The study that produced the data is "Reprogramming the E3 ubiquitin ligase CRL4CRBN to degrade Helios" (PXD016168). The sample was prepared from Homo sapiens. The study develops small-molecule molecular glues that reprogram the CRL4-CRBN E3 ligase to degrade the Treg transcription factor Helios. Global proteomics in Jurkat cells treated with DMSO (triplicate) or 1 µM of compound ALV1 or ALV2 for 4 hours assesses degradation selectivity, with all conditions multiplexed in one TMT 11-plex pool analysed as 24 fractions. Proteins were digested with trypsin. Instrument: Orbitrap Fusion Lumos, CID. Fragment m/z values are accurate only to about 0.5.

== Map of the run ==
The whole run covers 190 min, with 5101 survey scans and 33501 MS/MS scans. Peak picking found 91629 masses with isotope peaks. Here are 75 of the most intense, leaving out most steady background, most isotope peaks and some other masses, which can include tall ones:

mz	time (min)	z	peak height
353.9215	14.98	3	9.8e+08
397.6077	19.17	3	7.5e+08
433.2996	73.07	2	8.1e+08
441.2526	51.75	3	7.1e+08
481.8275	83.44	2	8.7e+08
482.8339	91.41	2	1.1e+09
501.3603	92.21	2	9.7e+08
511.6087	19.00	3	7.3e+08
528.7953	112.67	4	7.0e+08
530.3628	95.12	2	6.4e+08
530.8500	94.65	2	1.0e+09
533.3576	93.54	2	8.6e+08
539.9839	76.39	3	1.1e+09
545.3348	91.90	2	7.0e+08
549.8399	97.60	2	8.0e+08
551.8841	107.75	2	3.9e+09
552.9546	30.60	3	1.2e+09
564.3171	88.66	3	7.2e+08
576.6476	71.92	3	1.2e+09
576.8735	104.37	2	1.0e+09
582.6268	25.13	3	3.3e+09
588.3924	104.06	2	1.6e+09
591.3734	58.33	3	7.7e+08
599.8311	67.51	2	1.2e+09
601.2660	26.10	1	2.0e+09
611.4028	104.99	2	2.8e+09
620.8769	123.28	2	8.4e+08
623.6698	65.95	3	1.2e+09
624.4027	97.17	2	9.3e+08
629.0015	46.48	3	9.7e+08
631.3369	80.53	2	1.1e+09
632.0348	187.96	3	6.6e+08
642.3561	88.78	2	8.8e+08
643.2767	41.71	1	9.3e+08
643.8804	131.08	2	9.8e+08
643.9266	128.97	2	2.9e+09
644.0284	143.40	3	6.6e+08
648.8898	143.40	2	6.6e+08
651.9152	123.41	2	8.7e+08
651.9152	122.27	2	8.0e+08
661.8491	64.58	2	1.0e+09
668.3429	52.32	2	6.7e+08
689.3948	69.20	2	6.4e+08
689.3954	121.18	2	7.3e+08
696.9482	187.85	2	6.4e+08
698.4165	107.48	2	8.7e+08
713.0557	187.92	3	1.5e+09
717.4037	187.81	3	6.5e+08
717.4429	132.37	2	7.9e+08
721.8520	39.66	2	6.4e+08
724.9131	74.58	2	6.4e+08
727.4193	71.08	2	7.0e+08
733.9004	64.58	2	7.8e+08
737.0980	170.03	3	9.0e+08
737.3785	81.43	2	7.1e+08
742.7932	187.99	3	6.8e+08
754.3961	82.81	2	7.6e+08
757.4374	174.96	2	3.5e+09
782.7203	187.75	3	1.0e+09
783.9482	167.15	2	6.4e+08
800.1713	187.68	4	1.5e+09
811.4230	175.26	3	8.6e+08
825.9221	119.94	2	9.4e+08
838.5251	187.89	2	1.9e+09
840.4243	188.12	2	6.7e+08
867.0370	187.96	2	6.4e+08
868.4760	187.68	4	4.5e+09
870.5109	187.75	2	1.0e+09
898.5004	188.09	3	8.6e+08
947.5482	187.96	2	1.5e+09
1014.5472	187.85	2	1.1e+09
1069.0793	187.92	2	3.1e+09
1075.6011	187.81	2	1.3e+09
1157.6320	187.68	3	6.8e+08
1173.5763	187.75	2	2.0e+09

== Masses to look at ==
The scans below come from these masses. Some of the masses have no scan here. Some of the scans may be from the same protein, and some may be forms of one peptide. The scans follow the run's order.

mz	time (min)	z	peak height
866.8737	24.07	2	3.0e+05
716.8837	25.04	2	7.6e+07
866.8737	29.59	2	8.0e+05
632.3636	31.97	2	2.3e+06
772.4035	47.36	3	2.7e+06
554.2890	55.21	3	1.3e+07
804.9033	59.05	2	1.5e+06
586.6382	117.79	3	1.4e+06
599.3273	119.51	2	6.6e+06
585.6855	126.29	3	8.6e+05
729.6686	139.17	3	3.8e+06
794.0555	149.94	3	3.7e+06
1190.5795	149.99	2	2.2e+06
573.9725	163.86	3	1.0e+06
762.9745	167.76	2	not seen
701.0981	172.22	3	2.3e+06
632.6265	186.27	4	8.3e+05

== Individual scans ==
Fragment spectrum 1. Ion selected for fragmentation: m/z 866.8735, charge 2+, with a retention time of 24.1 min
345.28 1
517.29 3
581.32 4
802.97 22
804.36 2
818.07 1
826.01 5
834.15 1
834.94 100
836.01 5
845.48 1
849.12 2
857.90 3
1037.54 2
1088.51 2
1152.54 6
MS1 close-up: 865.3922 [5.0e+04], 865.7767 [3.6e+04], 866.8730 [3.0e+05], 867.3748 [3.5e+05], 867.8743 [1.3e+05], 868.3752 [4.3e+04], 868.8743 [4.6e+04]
Call: [+229.1629]-DLSM[+15.9949]SEEDQM[+15.9949]MR
Confidence: weak, 45%
Could also be: [+229.1629]-DLSM[+15.9949]SEEDQMM[+15.9949]R [weak, 45%]
These differ only in where the modification sits.
Protein: E3 ubiquitin-protein ligase HUWE1 (HUWE1, Q7Z6Z7)
Peak annotations for the first candidate: 1152.54: b8, 581.32: y4, 517.29: a3, 857.90: parent-H2O^2, 1037.54: b7, 345.28: b1

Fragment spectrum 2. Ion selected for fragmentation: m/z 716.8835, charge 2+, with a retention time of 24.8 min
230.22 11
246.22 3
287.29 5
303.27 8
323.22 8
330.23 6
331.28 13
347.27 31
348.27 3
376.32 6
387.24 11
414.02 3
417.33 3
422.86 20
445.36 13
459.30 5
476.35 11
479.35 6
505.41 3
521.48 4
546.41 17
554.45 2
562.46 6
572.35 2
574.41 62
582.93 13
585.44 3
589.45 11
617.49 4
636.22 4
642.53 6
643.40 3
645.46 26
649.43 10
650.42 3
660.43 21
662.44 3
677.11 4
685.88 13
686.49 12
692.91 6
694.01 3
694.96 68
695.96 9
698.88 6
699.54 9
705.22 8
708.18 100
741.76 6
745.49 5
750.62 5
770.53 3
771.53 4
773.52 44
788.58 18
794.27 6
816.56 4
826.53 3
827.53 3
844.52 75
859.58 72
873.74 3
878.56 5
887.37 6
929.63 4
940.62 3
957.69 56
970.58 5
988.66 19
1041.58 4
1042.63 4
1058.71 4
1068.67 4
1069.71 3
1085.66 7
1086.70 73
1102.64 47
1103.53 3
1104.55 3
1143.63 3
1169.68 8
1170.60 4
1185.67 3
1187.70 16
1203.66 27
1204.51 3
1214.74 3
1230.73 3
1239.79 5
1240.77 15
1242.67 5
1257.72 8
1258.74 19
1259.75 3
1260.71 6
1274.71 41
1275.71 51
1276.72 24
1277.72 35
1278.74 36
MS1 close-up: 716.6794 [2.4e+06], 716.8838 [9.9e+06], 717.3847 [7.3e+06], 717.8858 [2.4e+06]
Call: [+229.1629]-TNEAQAIETAR
Confidence: very strong, 99%
Protein: Ubiquitin-conjugating enzyme E2 N (UBE2N, P61088) (or a close relative)
Peak annotations: 708.18: parent-H2O^2, 844.52: b6, 1086.70: b8, 859.58: y8, 574.41: b3, 957.69: b7, 1102.64: y10, 773.52: b5, 347.27: y3, 645.46: b4, 660.43: y6, 1258.74: b10, 988.66: y9, 788.58: y7, 546.41: a3, 1187.70: b9, 1240.77: b10-H2O, 445.36: b2, 331.28: b1, 476.35: y4, 589.45: y5, 303.27: a1, 1169.68: b9-H2O, 1085.66: y10-NH3, 642.53: y6-H2O, 970.58: y9-H2O, 745.49: a5, 459.30: y4-NH3, 1058.71: a8, 771.53: y7-NH3, 929.63: a7, 816.56: a6, 1068.67: b8-H2O, 617.49: a4, 770.53: y7-H2O, 827.53: b6-NH3, 1259.75: b10 iso1, 940.62: b7-NH3, 1103.53: y10 iso1, 826.53: b6-H2O, 417.33: a2, 246.22: y2, 1230.73: a10

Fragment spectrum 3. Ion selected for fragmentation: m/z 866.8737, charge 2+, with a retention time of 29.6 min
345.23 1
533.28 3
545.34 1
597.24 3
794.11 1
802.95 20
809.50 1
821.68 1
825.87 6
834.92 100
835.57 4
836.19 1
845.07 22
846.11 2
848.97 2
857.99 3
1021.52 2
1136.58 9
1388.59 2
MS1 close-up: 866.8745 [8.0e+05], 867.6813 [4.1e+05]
Call: [+229.1629]-DLSMSEEDQM[+15.9949]M[+15.9949]R
Confidence: strong, 90%
Protein: E3 ubiquitin-protein ligase HUWE1 (HUWE1, Q7Z6Z7)
Peak annotations: 1136.58: b8, 857.99: parent-H2O^2, 597.24: y4, 1021.52: b7, 1388.59: y11, 345.23: b1, 545.34: b3

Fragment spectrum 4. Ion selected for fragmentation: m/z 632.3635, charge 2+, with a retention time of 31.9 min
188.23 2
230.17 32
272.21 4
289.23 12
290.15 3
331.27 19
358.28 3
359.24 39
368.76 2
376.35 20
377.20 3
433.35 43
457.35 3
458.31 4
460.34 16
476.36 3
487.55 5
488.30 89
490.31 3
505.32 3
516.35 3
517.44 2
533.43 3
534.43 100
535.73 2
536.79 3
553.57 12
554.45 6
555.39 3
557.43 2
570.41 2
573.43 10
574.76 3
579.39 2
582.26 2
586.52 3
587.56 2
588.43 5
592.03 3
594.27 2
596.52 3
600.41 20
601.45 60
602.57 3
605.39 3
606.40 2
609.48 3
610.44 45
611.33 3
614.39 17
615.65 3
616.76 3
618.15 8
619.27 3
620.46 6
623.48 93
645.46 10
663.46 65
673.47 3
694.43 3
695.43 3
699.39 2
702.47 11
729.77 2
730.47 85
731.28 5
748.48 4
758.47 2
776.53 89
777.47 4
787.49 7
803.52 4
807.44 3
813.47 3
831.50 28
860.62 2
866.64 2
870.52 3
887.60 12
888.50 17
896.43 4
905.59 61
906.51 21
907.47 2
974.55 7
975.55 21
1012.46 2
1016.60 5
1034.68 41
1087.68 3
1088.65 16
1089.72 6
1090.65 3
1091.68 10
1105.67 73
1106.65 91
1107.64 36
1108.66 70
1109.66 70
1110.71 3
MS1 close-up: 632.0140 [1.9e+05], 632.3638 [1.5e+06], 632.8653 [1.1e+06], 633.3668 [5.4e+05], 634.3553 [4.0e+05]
Call: [+229.1629]-EELETGK[+229.1629]
Confidence: very strong, 99%
Protein: Eukaryotic translation initiation factor 5B (EIF5B, O60841)
Peak annotations: 534.43: y3, 623.48: parent-H2O^2, 776.53: y5, 488.30: b2, 730.47: b4, 663.46: y4, 905.59: y6, 601.45: b3, 433.35: y2, 359.24: b1, 831.50: b5, 906.51: y6 iso1, 376.35: y1, 331.27: a1, 888.50: b6, 460.34: a2, 887.60: y6-H2O, 702.47: a4, 645.46: y4-H2O, 573.43: a3, 731.28: b4 iso1, 777.47: y5 iso1, 803.52: a5, 813.47: b5-H2O, 870.52: b6-H2O, 358.28: y1-H2O, 602.57: b3 iso1, 377.20: y1 iso1

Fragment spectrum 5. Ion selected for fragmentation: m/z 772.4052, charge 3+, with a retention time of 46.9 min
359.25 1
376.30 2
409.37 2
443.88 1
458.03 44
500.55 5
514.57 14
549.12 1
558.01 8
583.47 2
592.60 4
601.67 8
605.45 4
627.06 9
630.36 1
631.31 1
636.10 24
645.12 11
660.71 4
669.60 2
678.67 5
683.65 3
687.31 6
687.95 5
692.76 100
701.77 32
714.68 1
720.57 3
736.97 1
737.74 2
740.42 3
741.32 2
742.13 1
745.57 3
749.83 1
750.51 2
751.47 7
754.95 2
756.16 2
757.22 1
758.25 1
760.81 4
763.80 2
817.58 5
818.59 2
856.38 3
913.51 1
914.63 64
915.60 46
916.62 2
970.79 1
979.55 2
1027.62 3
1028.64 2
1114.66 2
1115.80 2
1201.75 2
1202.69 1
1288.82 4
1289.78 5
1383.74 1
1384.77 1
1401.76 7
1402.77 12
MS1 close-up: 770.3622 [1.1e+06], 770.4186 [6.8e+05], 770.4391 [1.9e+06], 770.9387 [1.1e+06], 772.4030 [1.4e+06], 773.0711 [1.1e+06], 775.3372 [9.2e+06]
Call: [+229.1629]-EPSSM[+15.9949]HISSSLPPDTQK[+229.1629]
Confidence: very strong, 99%
Protein: E3 ubiquitin-protein ligase HUWE1 (HUWE1, Q7Z6Z7)
Peak annotations: 692.76: b11-H2O^2 or y11-H2O^2, 914.63: y6, 915.60: y6 iso1, 458.03: b6^2 or y6^2, 701.77: y11^2 or b11^2, 636.10: b10-H2O^2 or y10-H2O^2, 514.57: b7^2 or y7^2, 645.12: y10^2 or b10^2, 1401.76: b11, 817.58: y5, 605.45: y3, 1288.82: y10, 720.57: y4, 376.30: y1, 818.59: y5 iso1

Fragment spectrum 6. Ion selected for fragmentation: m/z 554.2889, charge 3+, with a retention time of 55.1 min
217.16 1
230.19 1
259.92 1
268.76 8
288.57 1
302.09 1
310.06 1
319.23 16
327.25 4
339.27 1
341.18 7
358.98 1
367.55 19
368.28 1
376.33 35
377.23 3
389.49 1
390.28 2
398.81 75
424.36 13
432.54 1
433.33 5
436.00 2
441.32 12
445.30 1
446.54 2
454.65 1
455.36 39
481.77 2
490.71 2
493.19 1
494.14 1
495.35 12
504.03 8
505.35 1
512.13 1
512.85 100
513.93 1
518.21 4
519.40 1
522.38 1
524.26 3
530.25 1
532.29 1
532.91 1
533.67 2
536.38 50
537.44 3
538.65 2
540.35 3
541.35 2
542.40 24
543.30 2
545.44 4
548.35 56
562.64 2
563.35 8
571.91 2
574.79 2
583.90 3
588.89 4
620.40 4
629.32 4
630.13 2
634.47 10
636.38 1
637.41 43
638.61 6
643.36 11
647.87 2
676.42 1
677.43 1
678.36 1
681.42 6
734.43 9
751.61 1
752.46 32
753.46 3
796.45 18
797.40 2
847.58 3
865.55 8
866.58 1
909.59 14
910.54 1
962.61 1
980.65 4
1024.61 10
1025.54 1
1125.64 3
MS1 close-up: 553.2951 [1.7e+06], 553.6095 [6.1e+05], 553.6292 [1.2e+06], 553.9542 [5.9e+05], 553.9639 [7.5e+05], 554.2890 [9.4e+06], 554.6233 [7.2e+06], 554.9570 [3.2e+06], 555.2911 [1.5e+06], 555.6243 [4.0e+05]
Call: [+229.1629]-HQWDLDTC[+57.0215]K[+229.1629]
Confidence: very strong, 99%
Protein: Rab9 effector protein with kelch motifs (RABEPK, Q7Z6M1)
Peak annotations: 512.85: b6^2, 398.81: b4^2, 548.35: parent-H2O^3, 536.38: y2, 637.41: y3, 455.36: b5^2, 376.33: y1, 752.46: y4, 796.45: b4, 319.23: y3^2, 909.59: b5, 424.36: y5-H2O^2, 495.35: b2, 643.36: b8^2, 1024.61: b6, 634.47: b8-H2O^2, 734.43: y4-H2O, 504.03: b6-H2O^2, 865.55: y5, 268.76: y2^2, 563.35: b7^2, 341.18: b3^2, 681.42: b3, 433.33: y5^2, 620.40: y3-NH3, 980.65: y6, 583.90: y7^2, 537.44: y2 iso1, 753.46: y4 iso1, 377.23: y1 iso1, 1125.64: b7, 481.77: y6-H2O^2, 797.40: b4 iso1, 647.87: y8^2, 1025.54: b6 iso1, 866.58: y5 iso1, 910.54: b5 iso1

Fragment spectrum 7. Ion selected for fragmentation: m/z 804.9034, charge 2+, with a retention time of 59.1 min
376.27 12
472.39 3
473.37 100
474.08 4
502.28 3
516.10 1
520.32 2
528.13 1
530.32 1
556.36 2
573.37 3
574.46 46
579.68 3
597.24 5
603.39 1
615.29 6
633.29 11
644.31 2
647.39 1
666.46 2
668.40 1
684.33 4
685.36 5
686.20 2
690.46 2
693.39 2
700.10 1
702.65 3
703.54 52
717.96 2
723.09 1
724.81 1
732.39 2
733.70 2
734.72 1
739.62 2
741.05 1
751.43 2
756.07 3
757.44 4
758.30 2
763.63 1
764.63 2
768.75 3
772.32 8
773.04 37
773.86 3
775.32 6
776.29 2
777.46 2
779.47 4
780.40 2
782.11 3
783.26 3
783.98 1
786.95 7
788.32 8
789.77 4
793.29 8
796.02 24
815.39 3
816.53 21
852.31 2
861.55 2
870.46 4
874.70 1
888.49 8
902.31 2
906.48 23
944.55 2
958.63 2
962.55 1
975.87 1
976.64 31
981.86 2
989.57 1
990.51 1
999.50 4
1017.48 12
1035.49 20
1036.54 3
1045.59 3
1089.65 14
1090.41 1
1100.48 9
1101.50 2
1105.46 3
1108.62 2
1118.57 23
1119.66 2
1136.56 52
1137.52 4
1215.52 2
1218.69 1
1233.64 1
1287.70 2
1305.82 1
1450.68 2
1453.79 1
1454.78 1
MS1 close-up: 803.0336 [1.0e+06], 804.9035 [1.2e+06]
Call: SSESELC[+57.0215]IETPK[+229.1629]
Confidence: very strong, 99%
Protein: E3 ubiquitin-protein ligase HUWE1 (HUWE1, Q7Z6Z7)
Peak annotations: 473.37: y2, 1136.56: b10, 703.54: y4, 574.46: y3, 976.64: y6, 796.02: parent-H2O^2, 1118.57: b10-H2O, 906.48: b8, 816.53: y5, 1035.49: b9, 1089.65: y7, 376.27: y1, 1017.48: b9-H2O, 633.29: b6, 888.49: b8-H2O, 793.29: b7, 775.32: b7-H2O, 615.29: b6-H2O, 685.36: y4-H2O, 1137.52: b10 iso1, 1036.54: b9 iso1, 502.28: b5-H2O, 717.96: y10^2, 556.36: y3-H2O, 520.32: b5, 1287.70: y9-H2O, 776.29: b7-H2O iso1, 1119.66: b10-H2O iso1, 686.20: y4-H2O iso1

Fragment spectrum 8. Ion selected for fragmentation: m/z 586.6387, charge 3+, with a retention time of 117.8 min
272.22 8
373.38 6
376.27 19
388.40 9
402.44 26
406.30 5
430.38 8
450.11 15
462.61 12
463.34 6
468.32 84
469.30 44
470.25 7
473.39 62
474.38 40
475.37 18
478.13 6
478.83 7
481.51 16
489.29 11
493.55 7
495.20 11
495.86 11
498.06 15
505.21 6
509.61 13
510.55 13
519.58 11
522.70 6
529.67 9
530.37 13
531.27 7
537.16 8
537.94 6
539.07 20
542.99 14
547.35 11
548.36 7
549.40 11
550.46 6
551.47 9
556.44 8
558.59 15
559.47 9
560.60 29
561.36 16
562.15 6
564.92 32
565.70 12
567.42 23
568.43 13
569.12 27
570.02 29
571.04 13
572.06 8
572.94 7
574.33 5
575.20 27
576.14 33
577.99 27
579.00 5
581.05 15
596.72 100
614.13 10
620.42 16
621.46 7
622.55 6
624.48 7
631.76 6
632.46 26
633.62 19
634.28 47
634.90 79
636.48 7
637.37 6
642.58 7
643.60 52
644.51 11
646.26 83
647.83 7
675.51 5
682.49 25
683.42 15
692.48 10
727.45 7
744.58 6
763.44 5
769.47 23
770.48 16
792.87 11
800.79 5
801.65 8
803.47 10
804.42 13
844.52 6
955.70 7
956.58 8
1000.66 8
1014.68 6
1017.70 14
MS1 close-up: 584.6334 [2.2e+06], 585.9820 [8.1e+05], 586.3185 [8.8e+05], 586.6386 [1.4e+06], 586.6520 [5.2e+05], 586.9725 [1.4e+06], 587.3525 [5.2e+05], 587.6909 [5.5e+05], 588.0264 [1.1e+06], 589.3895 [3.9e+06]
Call: [+229.1629]-HYLC[+57.0215]WSDVPVPR
Confidence: very strong, 99%
Protein: Gamma-tubulin complex component 6 (TUBGCP6, Q96RT7)
Peak annotations: 596.72: b7^2, 468.32: y4, 646.26: b8^2, 402.44: b4^2, 682.49: y6, 567.42: y5, 769.47: y7, 539.07: b6^2, 558.59: y9^2, 530.37: b2, 549.40: y5-H2O or y9-H2O^2, 803.47: b4, 272.22: y2

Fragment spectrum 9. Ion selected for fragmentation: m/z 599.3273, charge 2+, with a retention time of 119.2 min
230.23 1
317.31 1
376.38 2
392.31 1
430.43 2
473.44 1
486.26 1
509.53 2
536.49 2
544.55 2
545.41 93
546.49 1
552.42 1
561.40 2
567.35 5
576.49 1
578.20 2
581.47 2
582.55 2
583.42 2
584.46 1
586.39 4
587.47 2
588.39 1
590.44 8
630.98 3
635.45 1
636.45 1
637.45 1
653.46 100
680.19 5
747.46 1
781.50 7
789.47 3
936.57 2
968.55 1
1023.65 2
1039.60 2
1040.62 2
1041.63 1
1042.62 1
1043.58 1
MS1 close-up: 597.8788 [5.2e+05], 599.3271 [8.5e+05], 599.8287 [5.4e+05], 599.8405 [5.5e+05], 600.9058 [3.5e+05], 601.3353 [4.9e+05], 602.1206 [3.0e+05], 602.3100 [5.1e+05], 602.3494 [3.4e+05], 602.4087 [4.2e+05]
Call: [+229.1629]-SLDPFFSR
Confidence: very strong, 99%
Protein: E3 ubiquitin-protein ligase HUWE1 (HUWE1, Q7Z6Z7)
Peak annotations: 653.46: y5, 545.41: b3, 590.44: parent-H2O^2, 789.47: b5, 546.49: b3 iso1

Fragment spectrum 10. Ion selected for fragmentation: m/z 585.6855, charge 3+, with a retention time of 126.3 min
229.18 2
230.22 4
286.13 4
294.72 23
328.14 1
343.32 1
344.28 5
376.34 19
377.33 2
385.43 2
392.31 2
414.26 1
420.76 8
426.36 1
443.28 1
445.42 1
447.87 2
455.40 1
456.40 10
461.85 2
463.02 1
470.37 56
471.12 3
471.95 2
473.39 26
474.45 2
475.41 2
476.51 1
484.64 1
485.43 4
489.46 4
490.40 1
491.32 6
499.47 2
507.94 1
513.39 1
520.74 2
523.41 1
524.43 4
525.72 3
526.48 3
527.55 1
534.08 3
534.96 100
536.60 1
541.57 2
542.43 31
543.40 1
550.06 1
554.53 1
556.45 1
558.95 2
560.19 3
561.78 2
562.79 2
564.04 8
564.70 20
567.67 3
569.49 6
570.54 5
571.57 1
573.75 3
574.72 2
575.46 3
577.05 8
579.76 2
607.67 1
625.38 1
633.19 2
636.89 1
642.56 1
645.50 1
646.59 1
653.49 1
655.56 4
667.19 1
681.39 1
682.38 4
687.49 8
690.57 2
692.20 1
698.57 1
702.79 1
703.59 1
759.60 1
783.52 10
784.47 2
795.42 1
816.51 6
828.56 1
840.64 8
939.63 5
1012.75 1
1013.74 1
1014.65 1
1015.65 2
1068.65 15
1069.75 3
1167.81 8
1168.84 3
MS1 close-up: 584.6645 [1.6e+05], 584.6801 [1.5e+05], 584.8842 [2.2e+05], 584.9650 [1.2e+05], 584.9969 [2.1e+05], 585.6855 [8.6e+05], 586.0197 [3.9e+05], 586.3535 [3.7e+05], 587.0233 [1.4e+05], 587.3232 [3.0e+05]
Call: [+229.1629]-LLQAQGVEVPS[+27.9949]K[+229.1629]
Confidence: strong, 90%
Protein: Eukaryotic translation initiation factor 5B (EIF5B, O60841)
Peak annotations: 534.96: b8^2, 470.37: b7^2, 473.39: y2-H2O, 294.72: y3^2, 376.34: y1, 1068.65: b8, 783.52: b5, 456.40: b2, 687.49: y4, 420.76: b6^2, 1167.81: b9, 840.64: b6, 491.32: y2, 816.51: y5, 344.28: y4^2, 939.63: b7, 655.56: b4, 1069.75: b8 iso1, 575.46: b9-H2O^2, 1168.84: b9 iso1, 474.45: y2-H2O iso1, 377.33: y1 iso1, 784.47: b5 iso1, 690.57: b11^2

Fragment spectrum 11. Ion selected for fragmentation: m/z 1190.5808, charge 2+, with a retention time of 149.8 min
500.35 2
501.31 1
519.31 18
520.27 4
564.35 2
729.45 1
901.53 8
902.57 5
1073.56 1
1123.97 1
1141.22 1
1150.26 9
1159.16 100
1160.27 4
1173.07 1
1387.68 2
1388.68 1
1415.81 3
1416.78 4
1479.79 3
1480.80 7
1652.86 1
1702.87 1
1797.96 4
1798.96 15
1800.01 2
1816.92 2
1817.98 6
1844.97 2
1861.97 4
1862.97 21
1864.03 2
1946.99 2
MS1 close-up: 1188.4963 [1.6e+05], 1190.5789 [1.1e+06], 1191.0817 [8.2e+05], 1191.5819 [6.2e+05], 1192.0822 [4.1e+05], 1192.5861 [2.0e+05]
Call: [+229.1629]-SSDPLGDTASNLGSAVDELM[+15.9949]R
Confidence: strong, 90%
Protein: E3 ubiquitin-protein ligase HUWE1 (HUWE1, Q7Z6Z7)
Peak annotations: 519.31: b3, 1798.96: b17-H2O, 901.53: b7, 902.57: b7 iso1, 1861.97: y18, 520.27: b3 iso1, 1416.78: a13, 1479.79: y14, 1844.97: y18-NH3, 1816.92: b17, 564.35: y4, 1387.68: b12, 1388.68: b12 iso1, 1073.56: b9, 729.45: b5

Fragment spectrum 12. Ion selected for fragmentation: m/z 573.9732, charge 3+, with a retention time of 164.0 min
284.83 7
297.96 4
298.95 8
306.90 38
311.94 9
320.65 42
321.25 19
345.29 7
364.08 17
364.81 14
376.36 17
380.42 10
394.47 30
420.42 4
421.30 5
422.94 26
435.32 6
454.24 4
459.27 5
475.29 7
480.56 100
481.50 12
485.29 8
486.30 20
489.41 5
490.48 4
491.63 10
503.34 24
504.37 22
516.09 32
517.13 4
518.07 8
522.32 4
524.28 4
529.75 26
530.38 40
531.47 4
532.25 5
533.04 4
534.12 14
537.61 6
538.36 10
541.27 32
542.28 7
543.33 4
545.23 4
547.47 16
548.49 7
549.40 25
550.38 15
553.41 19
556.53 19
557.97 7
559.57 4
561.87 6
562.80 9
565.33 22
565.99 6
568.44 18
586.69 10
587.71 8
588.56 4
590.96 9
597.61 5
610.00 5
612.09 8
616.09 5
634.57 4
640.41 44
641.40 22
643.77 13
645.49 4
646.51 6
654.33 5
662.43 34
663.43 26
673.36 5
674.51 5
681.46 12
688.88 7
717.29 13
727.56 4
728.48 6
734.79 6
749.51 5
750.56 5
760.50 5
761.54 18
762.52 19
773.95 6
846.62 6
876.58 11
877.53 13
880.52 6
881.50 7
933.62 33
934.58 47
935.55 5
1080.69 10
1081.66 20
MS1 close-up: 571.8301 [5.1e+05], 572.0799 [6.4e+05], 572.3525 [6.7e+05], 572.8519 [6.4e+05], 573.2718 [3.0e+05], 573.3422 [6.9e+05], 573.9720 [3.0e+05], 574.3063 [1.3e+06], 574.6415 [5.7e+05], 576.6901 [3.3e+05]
Call: [+229.1629]-DGTHFGDVLNFLR
Confidence: very strong, 99%
Protein: BTB/POZ domain-containing protein KCTD7 (KCTD7, Q96MP8)
Peak annotations: 480.56: b7^2, 640.41: b4, 320.65: b4^2, 662.43: y5, 933.62: y8, 541.27: y9^2, 394.47: b5^2, 422.94: b6^2, 529.75: b8^2, 549.40: y4, 503.34: b3, 641.40: b4 iso1, 761.54: y6, 876.58: y7, 1080.69: y9, 586.69: b9^2, 485.29: b3-H2O, 345.29: b1, 475.29: a3, 435.32: y3

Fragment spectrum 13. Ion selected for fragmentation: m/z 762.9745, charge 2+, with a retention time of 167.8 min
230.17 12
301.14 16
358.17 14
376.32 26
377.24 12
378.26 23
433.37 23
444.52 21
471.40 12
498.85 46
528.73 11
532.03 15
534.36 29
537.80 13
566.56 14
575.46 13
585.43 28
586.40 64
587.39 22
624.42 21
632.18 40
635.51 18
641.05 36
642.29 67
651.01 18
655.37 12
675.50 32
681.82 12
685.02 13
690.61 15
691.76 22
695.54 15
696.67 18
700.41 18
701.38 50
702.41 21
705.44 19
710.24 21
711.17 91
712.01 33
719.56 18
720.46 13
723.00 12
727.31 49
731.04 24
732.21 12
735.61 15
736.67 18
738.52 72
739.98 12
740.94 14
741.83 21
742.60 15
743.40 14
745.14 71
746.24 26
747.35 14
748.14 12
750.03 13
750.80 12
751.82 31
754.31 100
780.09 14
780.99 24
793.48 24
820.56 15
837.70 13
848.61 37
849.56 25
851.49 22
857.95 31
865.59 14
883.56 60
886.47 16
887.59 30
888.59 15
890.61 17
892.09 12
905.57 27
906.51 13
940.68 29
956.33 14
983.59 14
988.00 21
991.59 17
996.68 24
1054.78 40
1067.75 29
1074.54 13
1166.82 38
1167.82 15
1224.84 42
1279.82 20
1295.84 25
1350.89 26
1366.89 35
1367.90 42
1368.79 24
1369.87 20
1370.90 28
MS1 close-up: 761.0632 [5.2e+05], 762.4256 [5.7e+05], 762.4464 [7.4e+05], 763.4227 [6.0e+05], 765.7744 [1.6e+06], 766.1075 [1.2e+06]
Call: [+229.1629]-AGLNGLQLAVLAR
Confidence: very strong, 99%
Protein: ATPase WRNIP1 (WRNIP1, Q96S55)
Peak annotations: 754.31: parent-H2O^2, 642.29: y6 or b5, 883.56: y8 or b7, 1224.84: y12, 1054.78: y10, 1166.82: b10, 940.68: y9, 1067.75: b9, 585.43: b4, 1350.89: b12, 996.68: b8, 624.42: b5-H2O, 1279.82: b11, 301.14: b1, 358.17: b2, 471.40: b3

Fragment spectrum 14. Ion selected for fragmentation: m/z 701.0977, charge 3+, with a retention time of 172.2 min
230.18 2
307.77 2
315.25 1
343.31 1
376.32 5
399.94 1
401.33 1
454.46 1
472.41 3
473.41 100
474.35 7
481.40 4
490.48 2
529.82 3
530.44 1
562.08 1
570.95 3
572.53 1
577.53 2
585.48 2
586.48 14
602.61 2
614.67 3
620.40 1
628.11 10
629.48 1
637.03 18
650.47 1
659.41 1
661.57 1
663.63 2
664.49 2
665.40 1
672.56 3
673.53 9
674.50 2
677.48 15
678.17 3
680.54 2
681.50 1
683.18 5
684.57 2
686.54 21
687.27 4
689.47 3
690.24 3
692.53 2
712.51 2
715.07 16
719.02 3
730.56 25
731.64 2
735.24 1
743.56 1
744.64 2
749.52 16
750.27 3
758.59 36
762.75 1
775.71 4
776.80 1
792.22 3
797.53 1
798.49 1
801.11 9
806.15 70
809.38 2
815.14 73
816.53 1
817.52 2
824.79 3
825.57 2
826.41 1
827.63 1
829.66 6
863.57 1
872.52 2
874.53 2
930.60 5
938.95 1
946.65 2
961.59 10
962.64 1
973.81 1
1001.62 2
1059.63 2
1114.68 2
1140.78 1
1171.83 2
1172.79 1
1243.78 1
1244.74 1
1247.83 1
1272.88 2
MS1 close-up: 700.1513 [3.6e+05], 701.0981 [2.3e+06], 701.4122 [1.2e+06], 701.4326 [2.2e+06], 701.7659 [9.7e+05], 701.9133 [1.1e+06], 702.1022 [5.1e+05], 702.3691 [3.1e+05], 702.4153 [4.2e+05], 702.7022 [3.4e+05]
Call: [+229.1629]-RLDLAYPLTVGSIPK[+229.1629]
Confidence: very strong, 99%
Protein: E3 ubiquitin-protein ligase DTX1 (DTX1, Q86Y01)
Peak annotations: 473.41: y2, 815.14: b13^2, 806.15: b13-H2O^2, 758.59: b12^2, 730.56: y5, 686.54: b10^2, 637.03: b9^2, 715.07: b11^2, 749.52: b12-H2O^2, 677.48: b10-H2O^2, 586.48: y3 or a3, 628.11: b9-H2O^2, 961.59: b6, 673.53: y4, 474.35: y2 iso1, 829.66: y6, 376.32: y1, 930.60: y7, 570.95: y9^2, 529.82: b7^2, 307.77: b3^2, 1171.83: b8, 744.64: y12^2, 674.50: y4 iso1, 731.64: y5 iso1, 962.64: b6 iso1, 1172.79: b8 iso1

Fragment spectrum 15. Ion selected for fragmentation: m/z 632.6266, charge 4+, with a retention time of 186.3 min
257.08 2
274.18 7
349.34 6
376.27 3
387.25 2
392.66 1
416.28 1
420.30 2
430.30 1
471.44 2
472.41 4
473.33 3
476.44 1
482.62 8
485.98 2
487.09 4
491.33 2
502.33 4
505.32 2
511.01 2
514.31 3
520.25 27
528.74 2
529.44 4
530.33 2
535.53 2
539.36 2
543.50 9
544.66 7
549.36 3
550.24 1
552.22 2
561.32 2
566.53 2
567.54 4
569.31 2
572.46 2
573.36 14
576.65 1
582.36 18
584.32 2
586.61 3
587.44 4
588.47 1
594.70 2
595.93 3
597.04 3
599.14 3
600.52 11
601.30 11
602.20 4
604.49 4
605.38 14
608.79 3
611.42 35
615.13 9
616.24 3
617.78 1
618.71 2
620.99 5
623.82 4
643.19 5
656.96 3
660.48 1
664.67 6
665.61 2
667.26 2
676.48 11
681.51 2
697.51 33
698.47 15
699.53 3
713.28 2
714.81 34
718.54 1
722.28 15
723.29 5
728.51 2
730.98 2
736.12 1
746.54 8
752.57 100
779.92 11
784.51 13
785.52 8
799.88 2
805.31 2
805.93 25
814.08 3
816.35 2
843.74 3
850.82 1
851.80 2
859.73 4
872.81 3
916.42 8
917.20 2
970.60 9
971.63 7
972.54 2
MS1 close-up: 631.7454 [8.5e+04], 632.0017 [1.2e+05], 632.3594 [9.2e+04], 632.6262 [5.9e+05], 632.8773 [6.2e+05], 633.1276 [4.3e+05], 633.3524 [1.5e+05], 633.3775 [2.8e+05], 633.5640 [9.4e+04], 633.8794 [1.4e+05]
Call: IC[+57.0215]LDILK[+229.1629]DK[+229.1629]WSPALQIR
Confidence: very strong, 99%
Protein: Ubiquitin-conjugating enzyme E2 N (UBE2N, P61088)
Peak annotations: 752.57: y15^3, 611.42: b11^3, 714.81: y14^3, 697.51: y6, 520.25: b9^3, 582.36: b10^3 or y5-H2O, 698.47: y6 iso1, 722.28: y10^2, 784.51: y7, 676.48: y13^3, 600.52: y5, 970.60: y8, 543.50: b7^2, 785.52: y7 iso1, 274.18: b2, 971.63: y8 iso1, 529.44: y4, 502.33: b4, 728.51: b6, 485.98: y8^2, 530.33: y4 iso1

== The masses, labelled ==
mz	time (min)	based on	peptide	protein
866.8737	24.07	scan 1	[+229.1629]-DLSM[+15.9949]SEEDQM[+15.9949]MR (site uncertain)	HUWE1
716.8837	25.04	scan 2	[+229.1629]-TNEAQAIETAR	UBE2N (or a close relative)
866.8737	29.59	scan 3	[+229.1629]-DLSMSEEDQM[+15.9949]M[+15.9949]R	HUWE1
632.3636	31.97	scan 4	[+229.1629]-EELETGK[+229.1629]	EIF5B
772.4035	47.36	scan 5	[+229.1629]-EPSSM[+15.9949]HISSSLPPDTQK[+229.1629]	HUWE1
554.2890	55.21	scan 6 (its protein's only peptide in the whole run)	[+229.1629]-HQWDLDTC[+57.0215]K[+229.1629]	RABEPK (rests on one peptide)
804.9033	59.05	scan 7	SSESELC[+57.0215]IETPK[+229.1629]	HUWE1
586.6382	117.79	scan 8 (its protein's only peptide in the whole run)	[+229.1629]-HYLC[+57.0215]WSDVPVPR	TUBGCP6 (rests on one peptide)
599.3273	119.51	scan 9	[+229.1629]-SLDPFFSR	HUWE1
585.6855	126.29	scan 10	[+229.1629]-LLQAQGVEVPS[+27.9949]K[+229.1629]	EIF5B
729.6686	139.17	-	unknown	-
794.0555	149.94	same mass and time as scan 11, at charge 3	[+229.1629]-SSDPLGDTASNLGSAVDELM[+15.9949]R	HUWE1
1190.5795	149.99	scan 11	[+229.1629]-SSDPLGDTASNLGSAVDELM[+15.9949]R	HUWE1
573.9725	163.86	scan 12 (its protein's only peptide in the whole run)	[+229.1629]-DGTHFGDVLNFLR	KCTD7 (rests on one peptide)
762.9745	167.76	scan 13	[+229.1629]-AGLNGLQLAVLAR	WRNIP1
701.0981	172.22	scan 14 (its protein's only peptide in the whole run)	[+229.1629]-RLDLAYPLTVGSIPK[+229.1629]	DTX1 (rests on one peptide)
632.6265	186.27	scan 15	IC[+57.0215]LDILK[+229.1629]DK[+229.1629]WSPALQIR	UBE2N

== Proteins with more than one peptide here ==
- Scans 1, 3, 5, 7, 9 and 11: 5 peptides of E3 ubiquitin-protein ligase HUWE1 (HUWE1, Q7Z6Z7). These scans cover residues 648-668, 1366-1377, 3233-3244 and 3930-3954 of its 4374 residues.
- Scans 2 and 15: 2 peptides of Ubiquitin-conjugating enzyme E2 N (UBE2N, P61088). These scans cover residues 86-102 and 131-141 of its 152 residues. 1 of the peptides could also come from a close relative.
- Scans 4 and 10: 2 peptides of Eukaryotic translation initiation factor 5B (EIF5B, O60841). These scans cover residues 257-263 and 425-436 of its 1220 residues.